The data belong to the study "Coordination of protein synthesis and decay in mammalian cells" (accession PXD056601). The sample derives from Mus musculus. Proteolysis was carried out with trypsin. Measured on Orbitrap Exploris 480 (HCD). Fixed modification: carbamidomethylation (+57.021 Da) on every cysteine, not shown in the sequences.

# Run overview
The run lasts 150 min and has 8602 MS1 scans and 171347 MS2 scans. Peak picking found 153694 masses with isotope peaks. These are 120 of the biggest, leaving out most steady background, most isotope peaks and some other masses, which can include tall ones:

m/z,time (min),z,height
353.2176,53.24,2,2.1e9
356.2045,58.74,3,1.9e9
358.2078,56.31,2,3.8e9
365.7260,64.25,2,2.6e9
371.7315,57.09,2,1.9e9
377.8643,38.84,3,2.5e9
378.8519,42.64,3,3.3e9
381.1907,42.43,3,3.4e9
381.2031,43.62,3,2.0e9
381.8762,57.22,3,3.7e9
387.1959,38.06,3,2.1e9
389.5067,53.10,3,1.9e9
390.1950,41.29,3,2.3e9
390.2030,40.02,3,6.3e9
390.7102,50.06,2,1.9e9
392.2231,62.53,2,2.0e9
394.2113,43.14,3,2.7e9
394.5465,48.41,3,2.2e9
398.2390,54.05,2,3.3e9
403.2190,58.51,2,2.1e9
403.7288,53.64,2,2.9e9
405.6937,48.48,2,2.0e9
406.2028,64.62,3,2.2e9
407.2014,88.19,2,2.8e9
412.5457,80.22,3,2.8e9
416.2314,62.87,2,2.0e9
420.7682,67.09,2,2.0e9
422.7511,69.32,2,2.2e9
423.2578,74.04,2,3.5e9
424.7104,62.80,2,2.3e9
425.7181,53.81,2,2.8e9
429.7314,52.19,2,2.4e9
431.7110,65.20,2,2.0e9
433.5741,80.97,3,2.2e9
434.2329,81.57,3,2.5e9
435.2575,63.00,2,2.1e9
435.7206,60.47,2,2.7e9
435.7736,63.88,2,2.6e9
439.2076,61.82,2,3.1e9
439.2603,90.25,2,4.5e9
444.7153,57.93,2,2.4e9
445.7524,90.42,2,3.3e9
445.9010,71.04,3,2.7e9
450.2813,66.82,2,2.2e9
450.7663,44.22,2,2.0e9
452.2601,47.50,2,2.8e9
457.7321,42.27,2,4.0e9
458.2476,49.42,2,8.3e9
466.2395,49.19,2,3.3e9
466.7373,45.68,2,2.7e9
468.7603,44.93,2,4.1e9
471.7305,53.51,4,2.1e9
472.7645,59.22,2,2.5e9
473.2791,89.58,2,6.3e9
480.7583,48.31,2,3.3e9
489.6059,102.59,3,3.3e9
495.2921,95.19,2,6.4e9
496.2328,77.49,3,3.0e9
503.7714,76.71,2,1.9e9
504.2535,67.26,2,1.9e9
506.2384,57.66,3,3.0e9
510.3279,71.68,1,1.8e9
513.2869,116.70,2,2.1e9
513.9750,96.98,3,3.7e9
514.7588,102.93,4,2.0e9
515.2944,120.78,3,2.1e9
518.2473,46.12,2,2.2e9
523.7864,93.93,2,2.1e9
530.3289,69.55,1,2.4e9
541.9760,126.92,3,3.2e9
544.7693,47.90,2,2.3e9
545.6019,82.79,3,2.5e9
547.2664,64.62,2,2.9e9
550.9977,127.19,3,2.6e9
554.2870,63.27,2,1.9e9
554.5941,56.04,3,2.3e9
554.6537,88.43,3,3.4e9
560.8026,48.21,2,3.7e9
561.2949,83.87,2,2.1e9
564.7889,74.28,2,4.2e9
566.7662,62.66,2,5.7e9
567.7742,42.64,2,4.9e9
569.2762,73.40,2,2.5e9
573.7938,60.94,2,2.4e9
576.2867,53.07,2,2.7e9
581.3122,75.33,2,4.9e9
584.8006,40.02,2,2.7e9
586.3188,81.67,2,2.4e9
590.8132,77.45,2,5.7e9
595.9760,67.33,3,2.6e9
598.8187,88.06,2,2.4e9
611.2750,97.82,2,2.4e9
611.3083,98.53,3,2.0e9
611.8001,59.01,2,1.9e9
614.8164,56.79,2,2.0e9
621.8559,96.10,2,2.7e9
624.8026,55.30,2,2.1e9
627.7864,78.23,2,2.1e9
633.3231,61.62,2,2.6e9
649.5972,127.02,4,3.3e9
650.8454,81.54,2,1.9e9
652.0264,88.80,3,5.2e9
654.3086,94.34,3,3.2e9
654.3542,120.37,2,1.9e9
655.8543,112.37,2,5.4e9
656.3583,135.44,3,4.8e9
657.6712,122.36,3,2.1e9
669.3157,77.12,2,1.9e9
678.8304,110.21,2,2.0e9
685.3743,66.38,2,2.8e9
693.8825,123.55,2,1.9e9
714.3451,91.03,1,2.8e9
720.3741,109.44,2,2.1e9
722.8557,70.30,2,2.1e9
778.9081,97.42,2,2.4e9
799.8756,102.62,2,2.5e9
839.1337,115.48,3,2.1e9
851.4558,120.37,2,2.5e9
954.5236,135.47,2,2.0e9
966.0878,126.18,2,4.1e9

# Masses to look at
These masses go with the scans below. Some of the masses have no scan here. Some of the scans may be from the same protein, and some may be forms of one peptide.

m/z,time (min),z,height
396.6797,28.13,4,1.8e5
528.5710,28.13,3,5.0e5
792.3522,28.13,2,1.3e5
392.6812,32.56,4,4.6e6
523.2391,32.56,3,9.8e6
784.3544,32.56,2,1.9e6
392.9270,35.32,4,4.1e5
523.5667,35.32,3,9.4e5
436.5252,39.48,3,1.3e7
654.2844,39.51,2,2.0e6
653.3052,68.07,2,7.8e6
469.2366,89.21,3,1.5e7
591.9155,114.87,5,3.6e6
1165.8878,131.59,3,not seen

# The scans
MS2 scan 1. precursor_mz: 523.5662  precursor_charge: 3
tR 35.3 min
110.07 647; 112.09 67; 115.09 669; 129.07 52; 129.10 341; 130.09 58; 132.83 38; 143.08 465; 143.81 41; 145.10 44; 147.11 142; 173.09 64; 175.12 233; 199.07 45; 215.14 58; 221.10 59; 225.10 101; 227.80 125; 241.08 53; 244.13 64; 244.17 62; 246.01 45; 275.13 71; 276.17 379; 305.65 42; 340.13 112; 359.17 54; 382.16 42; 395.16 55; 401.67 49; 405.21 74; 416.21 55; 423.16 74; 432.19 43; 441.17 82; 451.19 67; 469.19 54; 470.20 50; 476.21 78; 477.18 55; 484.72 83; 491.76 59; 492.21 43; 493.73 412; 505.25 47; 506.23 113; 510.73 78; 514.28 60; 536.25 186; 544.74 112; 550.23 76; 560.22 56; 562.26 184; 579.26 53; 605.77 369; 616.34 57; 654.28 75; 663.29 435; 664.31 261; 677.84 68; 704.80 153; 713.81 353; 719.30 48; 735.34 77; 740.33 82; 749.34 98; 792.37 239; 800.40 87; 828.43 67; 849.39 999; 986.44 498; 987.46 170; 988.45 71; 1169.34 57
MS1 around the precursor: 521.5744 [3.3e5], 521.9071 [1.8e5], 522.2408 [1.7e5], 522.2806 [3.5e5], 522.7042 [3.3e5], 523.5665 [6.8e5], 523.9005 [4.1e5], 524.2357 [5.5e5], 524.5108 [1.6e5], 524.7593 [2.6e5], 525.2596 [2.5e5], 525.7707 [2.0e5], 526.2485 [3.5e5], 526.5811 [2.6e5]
Fragment annotation:
ion	m/z
y1+	175.12
y2+	276.17
y3+	405.21
y4+	536.25
y6+	664.31
y7+	735.34
y8+	792.37
y9+	849.39
y10+	986.44
y10++	493.73
y11++	562.26
y12++	605.77
y13++	663.29
y14++	713.81
y14+++	476.21
y15++	749.34
b2+	143.08
b3+	244.13
y7-H2O++	359.17
y10-H2O++	484.72
y13-H2O++	654.28
y14-H2O++	704.80
y15-H2O++	740.33
a2+	115.09
GA internal	129.07
AT-CO internal	145.10
AT internal	173.09
SH internal	225.10
HH internal	275.13
N(deam)SH internal	340.13
TN(deam)SH internal	441.17
N(deam)SHH internal	477.18
imm. H	110.07
imm. R-NH3	112.09
Putative peptide: AATN(deam)SHHGGAGAMETR, probability 0.99
Source protein: Bcl2-associated agonist of cell death (Bad, Q61337)

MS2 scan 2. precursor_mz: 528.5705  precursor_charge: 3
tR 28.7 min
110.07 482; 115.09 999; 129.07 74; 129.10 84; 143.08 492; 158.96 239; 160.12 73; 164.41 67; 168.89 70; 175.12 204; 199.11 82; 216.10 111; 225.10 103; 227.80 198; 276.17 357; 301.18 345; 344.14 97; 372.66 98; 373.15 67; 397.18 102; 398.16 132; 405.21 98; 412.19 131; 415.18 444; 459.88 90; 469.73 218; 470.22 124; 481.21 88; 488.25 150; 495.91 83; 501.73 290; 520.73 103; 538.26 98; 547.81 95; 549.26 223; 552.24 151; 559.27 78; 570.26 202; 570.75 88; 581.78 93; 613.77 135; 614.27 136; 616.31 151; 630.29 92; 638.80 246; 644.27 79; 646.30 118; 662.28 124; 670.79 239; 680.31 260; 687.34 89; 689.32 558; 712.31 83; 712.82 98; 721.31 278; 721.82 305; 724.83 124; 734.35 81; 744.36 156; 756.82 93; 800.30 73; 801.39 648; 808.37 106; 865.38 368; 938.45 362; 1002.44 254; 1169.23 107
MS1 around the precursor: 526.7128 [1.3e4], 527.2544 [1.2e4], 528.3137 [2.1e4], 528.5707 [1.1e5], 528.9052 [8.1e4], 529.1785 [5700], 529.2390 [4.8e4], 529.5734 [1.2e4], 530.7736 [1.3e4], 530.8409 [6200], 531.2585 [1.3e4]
Compared with scan 1, the neutral mass is about 15.01 Da heavier. Shared peaks include that scan's b2+, y1+, y2+ and y3+. Shifted by that mass, divided by the ion's charge: that scan's y13++ to 670.79, y14++ to 721.31.
Fragment annotation:
ion	m/z
y1+	175.12
y2+	276.17
y3+	405.21
y4+	552.24
y6+	680.31
y8+	808.37
y9+	865.38
y10+	1002.44
y10++	501.73
y11++	570.26
y12++	613.77
y13++	670.79
y14++	721.31
b2+	143.08
b11++	481.21
y4-CH4SO+	488.25
y6-CH4SO+	616.31
y6-H2O+	662.28
y7-CH4SO+	687.34
y8-CH4SO+	744.36
y9-CH4SO+	801.39
y10-CH4SO+	938.45
y10-CH4SO++	469.73
y11-CH4SO++	538.26
y13-CH4SO++	638.80
y14-CH4SO++	689.32
y14-H2O++	712.31
a2+	115.09
GA internal	129.07
TN internal	216.10
SH internal	225.10
imm. H	110.07
y12++ 13C	614.27
y14-H2O++ 13C	712.82
y14++ 13C	721.82
Putative peptide: AATNSHHGGAGAM(ox)ETR, probability 0.99
Source protein: Bcl2-associated agonist of cell death (Bad, Q61337)

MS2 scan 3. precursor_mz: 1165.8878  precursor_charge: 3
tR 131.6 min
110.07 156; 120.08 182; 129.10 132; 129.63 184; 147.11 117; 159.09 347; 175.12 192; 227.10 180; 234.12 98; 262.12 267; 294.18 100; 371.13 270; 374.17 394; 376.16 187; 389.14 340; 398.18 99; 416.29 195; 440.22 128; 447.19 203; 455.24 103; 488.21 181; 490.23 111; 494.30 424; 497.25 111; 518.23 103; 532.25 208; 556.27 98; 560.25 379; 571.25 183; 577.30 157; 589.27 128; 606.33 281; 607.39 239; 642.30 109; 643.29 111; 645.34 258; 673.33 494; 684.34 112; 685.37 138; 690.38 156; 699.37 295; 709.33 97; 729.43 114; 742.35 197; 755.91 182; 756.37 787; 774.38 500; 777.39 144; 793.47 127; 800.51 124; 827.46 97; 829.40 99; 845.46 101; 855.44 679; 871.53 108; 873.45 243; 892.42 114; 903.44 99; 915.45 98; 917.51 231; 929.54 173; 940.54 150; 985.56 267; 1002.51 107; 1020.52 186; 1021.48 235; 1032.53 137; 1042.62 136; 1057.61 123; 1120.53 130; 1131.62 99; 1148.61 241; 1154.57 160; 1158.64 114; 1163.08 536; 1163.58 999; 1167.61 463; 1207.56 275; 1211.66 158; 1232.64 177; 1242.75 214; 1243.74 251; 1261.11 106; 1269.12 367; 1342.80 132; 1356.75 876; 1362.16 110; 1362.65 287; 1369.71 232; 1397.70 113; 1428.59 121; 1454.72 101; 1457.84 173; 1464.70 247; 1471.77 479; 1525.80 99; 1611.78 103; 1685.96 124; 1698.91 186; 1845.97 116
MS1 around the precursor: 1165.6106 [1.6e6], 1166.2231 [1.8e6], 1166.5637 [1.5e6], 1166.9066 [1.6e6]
Fragment annotation:
ion	m/z
y1+	175.12
y5+	577.30
y6+	690.38
y8+	917.51
y9+	1032.53
y10+	1131.62
y11+	1232.64
y12+	1369.71
y12++	685.37
y14+	1525.80
y21++	1163.08
y23++	1269.12
y25++	1362.16
b6+	589.27
y21-NH3++	1154.57
b5-H2O+	440.22
b6-H2O+	571.25
b7-H2O+	684.34
imm. H	110.07
imm. W	159.09
y21++ 13C	1163.58
y25++ 13C	1362.65
Putative peptide: GTLDAMLAGEPDPWNVSSEGVHTVDQVLSEVSR, probability 0.90
Source protein: EEF1A lysine methyltransferase 4 (Eef1akmt4, P0DPE0)

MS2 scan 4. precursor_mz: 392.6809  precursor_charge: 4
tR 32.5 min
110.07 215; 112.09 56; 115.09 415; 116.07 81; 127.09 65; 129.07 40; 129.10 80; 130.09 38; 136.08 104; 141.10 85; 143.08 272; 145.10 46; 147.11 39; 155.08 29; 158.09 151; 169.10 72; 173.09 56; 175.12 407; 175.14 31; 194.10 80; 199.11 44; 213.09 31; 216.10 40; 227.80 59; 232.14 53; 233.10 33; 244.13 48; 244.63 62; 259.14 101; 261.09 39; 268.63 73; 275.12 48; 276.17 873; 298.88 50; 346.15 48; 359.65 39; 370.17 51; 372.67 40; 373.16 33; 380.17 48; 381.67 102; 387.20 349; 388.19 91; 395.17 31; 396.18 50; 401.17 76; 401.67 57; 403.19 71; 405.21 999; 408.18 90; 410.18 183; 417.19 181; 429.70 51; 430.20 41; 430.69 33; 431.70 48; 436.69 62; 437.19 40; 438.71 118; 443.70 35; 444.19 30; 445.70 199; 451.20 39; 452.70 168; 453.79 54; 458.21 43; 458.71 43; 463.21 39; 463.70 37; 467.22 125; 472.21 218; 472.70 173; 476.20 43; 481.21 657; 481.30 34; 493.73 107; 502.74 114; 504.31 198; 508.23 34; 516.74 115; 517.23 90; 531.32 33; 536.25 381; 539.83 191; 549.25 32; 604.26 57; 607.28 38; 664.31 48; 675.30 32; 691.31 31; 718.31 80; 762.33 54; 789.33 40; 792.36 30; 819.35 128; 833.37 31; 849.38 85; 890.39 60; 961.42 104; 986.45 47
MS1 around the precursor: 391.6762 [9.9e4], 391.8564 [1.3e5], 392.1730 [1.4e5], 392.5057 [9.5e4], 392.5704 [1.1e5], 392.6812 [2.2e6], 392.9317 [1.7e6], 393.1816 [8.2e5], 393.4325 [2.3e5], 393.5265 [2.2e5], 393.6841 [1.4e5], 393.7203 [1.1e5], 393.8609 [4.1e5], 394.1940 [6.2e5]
Against scan 1, the neutral mass is about 0.98 Da lighter. Shared peaks include that scan's y2+, y3+, y4+, y6+, y8+, y9+, y10+ and y10++.
Fragment annotation:
ion	m/z
y1+	175.12
y2+	276.17
y3+	405.21
y4+	536.25
y4++	268.63
y6+	664.31
y8+	792.36
y9+	849.38
y10+	986.45
y10++	493.73
b2+	143.08
b3+	244.13
b9+	833.37
b9++	417.19
b10++	452.70
b11+	961.42
b11++	481.21
b12++	516.74
y1-NH3+	158.09
y2-NH3+	259.14
y3-H2O+	387.20
y3-H2O++	194.10
b8-NH3++	380.17
b9-H2O++	408.18
b10-H2O++	443.70
b10-NH3++	444.19
b11-H2O++	472.21
b11-NH3++	472.70
a2+	115.09
GA internal	129.07
AT-CO internal	145.10
AT-H2O internal	155.08
AT internal	173.09
TN internal	216.10
ME-CO internal	233.10
ME internal	261.09
HH internal	275.12
NSHH internal	476.20
imm. H	110.07
imm. R-NH3	112.09
Putative peptide: AATNSHHGGAGAMETR, probability 0.99
Source protein: Bcl2-associated agonist of cell death (Bad, Q61337)

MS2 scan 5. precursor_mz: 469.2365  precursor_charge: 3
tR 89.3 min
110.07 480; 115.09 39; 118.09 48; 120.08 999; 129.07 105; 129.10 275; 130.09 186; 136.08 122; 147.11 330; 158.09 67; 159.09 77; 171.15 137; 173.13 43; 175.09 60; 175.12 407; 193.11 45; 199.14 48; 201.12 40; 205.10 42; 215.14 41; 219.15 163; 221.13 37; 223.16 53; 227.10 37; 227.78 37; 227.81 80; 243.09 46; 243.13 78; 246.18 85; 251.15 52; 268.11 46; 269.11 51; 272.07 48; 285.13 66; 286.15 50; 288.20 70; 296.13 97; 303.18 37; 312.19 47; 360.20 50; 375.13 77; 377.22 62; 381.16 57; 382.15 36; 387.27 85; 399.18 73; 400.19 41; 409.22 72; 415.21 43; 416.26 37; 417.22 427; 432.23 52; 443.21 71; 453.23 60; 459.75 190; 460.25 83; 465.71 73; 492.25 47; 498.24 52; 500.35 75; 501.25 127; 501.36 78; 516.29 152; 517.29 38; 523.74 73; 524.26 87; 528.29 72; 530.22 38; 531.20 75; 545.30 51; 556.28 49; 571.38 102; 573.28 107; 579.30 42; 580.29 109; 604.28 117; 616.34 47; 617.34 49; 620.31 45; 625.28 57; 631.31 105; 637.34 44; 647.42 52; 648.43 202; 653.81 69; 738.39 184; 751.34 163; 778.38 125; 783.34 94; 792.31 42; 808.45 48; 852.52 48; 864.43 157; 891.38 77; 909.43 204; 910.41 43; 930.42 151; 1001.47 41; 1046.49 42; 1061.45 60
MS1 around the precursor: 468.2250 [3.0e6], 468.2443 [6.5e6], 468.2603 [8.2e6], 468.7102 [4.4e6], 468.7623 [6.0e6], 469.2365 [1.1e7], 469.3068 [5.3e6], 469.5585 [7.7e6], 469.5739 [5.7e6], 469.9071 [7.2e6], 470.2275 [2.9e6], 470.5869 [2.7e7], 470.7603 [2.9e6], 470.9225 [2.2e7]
Fragment annotation:
ion	m/z
y1+	147.11
y2+	246.18
y3+	377.22
y4+	492.25
y5+	620.31
y6+	751.34
y7+	864.43
y8++	501.25
y10++	580.29
y11++	653.81
y1-H2O+	129.10
y1-NH3+	130.09
y3-NH3+	360.20
b5-H2O+	524.26
b6-H2O+	637.34
a2+	219.15
GTH internal	296.13
MQD internal	375.13
GTHL internal	409.22
FGTH internal	443.21
imm. H	110.07
imm. F	120.08
Putative peptide: VFGTHLMQDMVK, probability 0.99
Source protein: N-alpha-acetyltransferase 35, NatC auxiliary subunit (Naa35, Q6PHQ8)
Probably mixed in: VNFHMFDVGGQR [z=3] - y1+ 175.12, y2+ 303.18, y4+ 417.22, b4+ 498.24, y5+ 516.29, y6+ 631.31, y7+ 778.38, b7+ 891.38, y8+ 909.43, y9+ 1046.49

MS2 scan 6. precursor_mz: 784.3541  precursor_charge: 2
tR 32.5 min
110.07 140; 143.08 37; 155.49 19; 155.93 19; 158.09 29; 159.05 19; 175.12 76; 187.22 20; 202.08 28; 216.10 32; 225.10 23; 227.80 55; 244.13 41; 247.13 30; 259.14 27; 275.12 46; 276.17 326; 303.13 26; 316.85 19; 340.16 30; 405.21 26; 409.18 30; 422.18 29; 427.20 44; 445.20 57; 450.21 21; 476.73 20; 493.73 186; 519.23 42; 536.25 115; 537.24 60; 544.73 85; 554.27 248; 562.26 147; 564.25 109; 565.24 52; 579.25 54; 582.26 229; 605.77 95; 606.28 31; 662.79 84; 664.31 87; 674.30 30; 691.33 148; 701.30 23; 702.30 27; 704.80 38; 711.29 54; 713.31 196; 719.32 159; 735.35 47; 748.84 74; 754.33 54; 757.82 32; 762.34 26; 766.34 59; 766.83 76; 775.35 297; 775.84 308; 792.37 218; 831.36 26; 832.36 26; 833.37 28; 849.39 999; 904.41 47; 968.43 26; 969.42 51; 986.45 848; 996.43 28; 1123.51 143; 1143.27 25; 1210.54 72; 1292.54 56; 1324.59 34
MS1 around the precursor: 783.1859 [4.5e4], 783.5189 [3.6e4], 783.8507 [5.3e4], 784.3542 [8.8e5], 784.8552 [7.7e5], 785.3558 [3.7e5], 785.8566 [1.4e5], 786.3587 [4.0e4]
The same neutral mass as scan 4, at another charge and at about the same time. Shared peaks include that scan's y2+, y3+, y4+, y6+, y8+, y9+, y10+ and y10++.
Fragment annotation:
ion	m/z
y1+	175.12
y2+	276.17
y3+	405.21
y4+	536.25
y6+	664.31
y7+	735.35
y8+	792.37
y9+	849.39
y10+	986.45
y10++	493.73
y11+	1123.51
y11++	562.26
y12+	1210.54
y12++	605.77
y13+	1324.59
y13++	662.79
y14++	713.31
y15++	748.84
b2+	143.08
b3+	244.13
b5+	445.20
b6+	582.26
b7+	719.32
b9+	833.37
b10+	904.41
b14+	1292.54
y1-NH3+	158.09
y2-NH3+	259.14
y4-NH3+	519.23
y9-NH3+	832.36
y10-H2O+	968.43
y10-NH3+	969.42
y14-NH3++	704.80
b4-H2O+	340.16
b5-H2O+	427.20
b6-H2O+	564.25
b6-NH3+	565.24
b7-H2O+	701.30
b7-NH3+	702.30
a6+	554.27
a7+	691.33
prec-H2O++	775.35
prec-NH3++	775.84
NS internal	202.08
TN internal	216.10
SH internal	225.10
HH-CO internal	247.13
HH internal	275.12
TNS internal	303.13
imm. H	110.07
Putative peptide: AATNSHHGGAGAMETR, probability 0.99
Source protein: Bcl2-associated agonist of cell death (Bad, Q61337)

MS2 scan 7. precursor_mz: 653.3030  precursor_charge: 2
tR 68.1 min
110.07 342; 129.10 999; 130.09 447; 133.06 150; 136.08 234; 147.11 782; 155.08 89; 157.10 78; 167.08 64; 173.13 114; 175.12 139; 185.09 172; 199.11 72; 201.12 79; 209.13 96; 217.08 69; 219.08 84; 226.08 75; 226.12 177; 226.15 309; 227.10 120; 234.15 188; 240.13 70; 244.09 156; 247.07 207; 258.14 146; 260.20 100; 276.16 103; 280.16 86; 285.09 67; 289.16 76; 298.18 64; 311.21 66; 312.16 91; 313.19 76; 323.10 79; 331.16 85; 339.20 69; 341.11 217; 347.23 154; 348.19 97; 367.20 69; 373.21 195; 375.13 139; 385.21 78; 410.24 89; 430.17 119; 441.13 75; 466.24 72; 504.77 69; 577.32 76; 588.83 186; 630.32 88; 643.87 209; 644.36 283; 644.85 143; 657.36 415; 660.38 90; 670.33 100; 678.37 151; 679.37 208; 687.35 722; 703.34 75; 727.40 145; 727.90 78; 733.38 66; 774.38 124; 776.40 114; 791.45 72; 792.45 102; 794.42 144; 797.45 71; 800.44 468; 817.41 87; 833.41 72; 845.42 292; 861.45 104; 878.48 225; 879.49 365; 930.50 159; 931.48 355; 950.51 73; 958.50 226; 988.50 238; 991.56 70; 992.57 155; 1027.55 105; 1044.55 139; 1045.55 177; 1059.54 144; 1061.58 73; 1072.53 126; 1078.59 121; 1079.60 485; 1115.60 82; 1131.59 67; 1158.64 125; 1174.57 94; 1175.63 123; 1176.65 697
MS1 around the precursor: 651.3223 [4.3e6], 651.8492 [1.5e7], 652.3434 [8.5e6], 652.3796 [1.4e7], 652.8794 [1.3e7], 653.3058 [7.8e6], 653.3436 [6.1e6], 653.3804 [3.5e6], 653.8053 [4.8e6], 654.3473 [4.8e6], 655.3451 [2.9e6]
Fragment annotation:
ion	m/z
y1+	175.12
y2+	289.16
y5+	630.32
y6+	687.35
y7+	800.44
y8+	931.48
y8++	466.24
y9+	988.50
y10+	1059.54
y11+	1174.57
b2+	247.07
b4+	375.13
y6-NH3+	670.33
a2+	219.08
Putative peptide: MDAGMIGNQVNR, probability 0.99
Source protein: N-alpha-acetyltransferase 35, NatC auxiliary subunit (Naa35, Q6PHQ8)
Probably mixed in: KPSISITTESLK [z=2] - y1+ 147.11, b2+ 226.15, y2+ 260.20, y5+ 577.32, y6+ 678.37, y7+ 791.45, y8+ 878.48, y9+ 991.56, b10+ 1044.55, y10+ 1078.59

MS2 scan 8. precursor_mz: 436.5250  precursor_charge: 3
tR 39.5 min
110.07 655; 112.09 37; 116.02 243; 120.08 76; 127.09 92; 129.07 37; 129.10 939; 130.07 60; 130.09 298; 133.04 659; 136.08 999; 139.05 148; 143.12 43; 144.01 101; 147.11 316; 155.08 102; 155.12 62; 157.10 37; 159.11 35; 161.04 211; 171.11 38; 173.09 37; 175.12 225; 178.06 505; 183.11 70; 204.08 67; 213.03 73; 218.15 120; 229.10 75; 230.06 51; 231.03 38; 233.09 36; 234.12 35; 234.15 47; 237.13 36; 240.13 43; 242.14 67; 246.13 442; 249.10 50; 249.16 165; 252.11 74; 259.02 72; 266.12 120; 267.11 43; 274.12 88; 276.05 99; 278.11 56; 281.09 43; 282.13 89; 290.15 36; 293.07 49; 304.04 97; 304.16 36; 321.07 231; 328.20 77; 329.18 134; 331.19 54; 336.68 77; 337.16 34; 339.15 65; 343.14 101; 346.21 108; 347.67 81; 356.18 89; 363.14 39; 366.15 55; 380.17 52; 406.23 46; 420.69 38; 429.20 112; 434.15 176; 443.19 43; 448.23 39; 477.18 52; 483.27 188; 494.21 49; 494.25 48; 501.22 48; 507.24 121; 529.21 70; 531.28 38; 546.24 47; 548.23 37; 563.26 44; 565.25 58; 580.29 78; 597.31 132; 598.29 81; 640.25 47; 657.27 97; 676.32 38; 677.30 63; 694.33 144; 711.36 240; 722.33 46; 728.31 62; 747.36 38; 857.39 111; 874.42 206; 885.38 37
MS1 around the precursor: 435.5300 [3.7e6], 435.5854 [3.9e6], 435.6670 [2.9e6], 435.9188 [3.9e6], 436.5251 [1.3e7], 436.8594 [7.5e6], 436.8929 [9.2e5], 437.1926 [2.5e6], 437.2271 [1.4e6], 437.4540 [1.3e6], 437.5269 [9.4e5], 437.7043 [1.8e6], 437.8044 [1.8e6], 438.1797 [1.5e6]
Fragment annotation:
ion	m/z
y1+	147.11
y2+	218.15
y3+	346.21
y4+	483.27
y4++	242.14
y5+	597.31
y6+	711.36
y6++	356.18
y7+	874.42
y8++	494.25
b2+	321.07
b3+	434.15
y1-H2O+	129.10
y1-NH3+	130.09
y3-H2O+	328.20
y3-NH3+	329.18
y5-NH3+	580.29
y6-NH3+	694.33
y6-NH3++	347.67
y7-NH3+	857.39
y7-NH3++	429.20
a1+	133.04
a2+	293.07
CL-CO internal	246.13
NH internal	252.11
HQ internal	266.12
CL internal	274.12
YN internal	278.11
HQA internal	337.16
NNH internal	366.15
imm. H	110.07
imm. Y	136.08
Putative peptide: CCLYNNHQAK, probability 0.99
Source protein: N-alpha-acetyltransferase 35, NatC auxiliary subunit (Naa35, Q6PHQ8)

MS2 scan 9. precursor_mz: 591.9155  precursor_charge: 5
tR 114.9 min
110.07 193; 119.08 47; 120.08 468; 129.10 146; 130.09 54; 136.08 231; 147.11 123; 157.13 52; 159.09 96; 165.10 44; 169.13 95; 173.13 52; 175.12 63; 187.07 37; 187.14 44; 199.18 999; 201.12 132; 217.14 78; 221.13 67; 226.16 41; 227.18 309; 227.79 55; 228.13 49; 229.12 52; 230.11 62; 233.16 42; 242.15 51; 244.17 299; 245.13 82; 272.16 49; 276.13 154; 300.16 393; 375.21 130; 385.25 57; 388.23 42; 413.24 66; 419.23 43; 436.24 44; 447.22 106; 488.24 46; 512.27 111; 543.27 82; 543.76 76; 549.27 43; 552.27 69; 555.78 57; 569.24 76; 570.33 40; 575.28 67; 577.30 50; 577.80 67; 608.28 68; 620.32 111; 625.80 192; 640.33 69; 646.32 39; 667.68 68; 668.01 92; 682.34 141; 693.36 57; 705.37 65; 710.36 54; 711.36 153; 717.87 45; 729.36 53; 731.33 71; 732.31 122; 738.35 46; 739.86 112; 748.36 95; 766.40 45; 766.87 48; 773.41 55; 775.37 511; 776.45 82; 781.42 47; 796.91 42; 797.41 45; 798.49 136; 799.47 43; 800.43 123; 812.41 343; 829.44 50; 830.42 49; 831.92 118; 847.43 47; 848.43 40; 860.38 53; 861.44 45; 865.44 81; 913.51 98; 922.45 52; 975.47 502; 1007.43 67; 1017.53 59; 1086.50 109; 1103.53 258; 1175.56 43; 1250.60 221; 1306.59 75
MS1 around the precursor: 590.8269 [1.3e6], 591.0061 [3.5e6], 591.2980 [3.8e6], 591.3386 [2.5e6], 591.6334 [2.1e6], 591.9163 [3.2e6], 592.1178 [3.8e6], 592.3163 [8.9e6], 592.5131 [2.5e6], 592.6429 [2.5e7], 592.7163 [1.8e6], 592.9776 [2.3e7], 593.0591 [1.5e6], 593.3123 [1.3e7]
Fragment annotation:
ion	m/z
y1+	147.11
y8+	847.43
y10+	1017.53
y11++	577.80
y12++	646.32
y15++	796.91
y16++	865.44
y16+++	577.30
y19+++	667.68
y20+++	705.37
b2+	245.13
b7+	729.36
y1-H2O+	129.10
y1-NH3+	130.09
a2+	217.14
imm. H	110.07
y19+++ 13C	668.01
y15++ 13C	797.41
Putative peptide: LMVQAADLLSAIHTSLHHGIQAQNGTTK, probability 0.90
Source protein: N-alpha-acetyltransferase 35, NatC auxiliary subunit (Naa35, Q6PHQ8)

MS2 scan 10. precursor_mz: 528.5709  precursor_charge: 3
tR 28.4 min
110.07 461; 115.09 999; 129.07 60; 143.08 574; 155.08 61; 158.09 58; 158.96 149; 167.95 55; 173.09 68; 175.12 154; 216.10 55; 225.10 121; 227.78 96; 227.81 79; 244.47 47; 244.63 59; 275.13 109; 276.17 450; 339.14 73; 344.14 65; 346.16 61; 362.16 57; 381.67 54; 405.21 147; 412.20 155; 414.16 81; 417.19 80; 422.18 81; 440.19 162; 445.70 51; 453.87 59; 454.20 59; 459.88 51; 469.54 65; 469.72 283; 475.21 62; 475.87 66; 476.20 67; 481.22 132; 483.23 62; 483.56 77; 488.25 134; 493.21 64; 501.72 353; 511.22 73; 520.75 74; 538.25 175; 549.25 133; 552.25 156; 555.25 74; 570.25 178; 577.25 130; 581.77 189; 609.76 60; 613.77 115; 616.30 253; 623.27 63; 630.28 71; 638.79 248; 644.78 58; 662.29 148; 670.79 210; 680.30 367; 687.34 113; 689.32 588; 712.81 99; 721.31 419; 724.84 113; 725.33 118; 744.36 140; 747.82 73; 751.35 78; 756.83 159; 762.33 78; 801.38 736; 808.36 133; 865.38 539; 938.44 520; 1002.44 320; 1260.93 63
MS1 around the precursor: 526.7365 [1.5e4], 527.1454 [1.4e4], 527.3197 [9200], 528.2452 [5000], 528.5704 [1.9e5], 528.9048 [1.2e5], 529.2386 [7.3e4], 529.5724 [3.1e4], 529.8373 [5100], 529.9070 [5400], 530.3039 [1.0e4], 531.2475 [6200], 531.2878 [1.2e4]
The same precursor as scan 2 and at about the same time. Shared peaks include that scan's y8+, y9+, y10+, y10++, y11++, y12++, y13++ and y14++.
Fragment annotation:
ion	m/z
y1+	175.12
y2+	276.17
y3+	405.21
y4+	552.25
y5+	623.27
y6+	680.30
y7+	751.35
y8+	808.36
y9+	865.38
y10+	1002.44
y10++	501.72
y11++	570.25
y12++	613.77
y13++	670.79
y14++	721.31
y15++	756.83
b2+	143.08
b9++	417.19
b11++	481.22
y1-NH3+	158.09
y4-CH4SO+	488.25
y6-CH4SO+	616.30
y6-H2O+	662.29
y7-CH4SO+	687.34
y9-CH4SO+	801.38
y10-CH4SO+	938.44
y10-CH4SO++	469.72
y10-NH3++	493.21
y11-CH4SO++	538.25
y12-CH4SO++	581.77
y13-CH4SO++	638.79
y14-CH4SO++	689.32
y14-NH3++	712.81
y15-CH4SO++	724.84
y15-H2O++	747.82
a2+	115.09
GA internal	129.07
AT internal	173.09
TN internal	216.10
SH internal	225.10
HH internal	275.13
NSH internal	339.14
SHH-H2O internal	344.14
SHH internal	362.16
TNSH internal	440.19
NSHH internal	476.20
imm. H	110.07
Putative peptide: AATNSHHGGAGAM(ox)ETR, probability 0.99
Source protein: Bcl2-associated agonist of cell death (Bad, Q61337)

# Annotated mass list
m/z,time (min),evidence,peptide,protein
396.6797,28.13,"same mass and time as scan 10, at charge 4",AATNSHHGGAGAM(ox)ETR,Bad
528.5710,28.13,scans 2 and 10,AATNSHHGGAGAM(ox)ETR,Bad
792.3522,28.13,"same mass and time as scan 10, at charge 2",AATNSHHGGAGAM(ox)ETR,Bad
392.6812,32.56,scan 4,AATNSHHGGAGAMETR,Bad
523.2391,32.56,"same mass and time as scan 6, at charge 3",AATNSHHGGAGAMETR,Bad
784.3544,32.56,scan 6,AATNSHHGGAGAMETR,Bad
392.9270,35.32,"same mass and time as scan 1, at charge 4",AATN(deam)SHHGGAGAMETR,Bad
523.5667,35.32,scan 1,AATN(deam)SHHGGAGAMETR,Bad
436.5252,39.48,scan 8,CCLYNNHQAK,Naa35
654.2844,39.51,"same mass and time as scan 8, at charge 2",CCLYNNHQAK,Naa35
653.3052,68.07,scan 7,MDAGMIGNQVNR,Naa35
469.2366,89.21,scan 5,VFGTHLMQDMVK,Naa35
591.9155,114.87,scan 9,LMVQAADLLSAIHTSLHHGIQAQNGTTK,Naa35
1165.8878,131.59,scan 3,GTLDAMLAGEPDPWNVSSEGVHTVDQVLSEVSR,Eef1akmt4

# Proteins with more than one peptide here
- Scans 5, 7, 8 and 9: 4 peptides of N-alpha-acetyltransferase 35, NatC auxiliary subunit (Naa35, Q6PHQ8). These scans cover residues 70-81, 264-291, 382-393 and 409-418 of its 725 residues.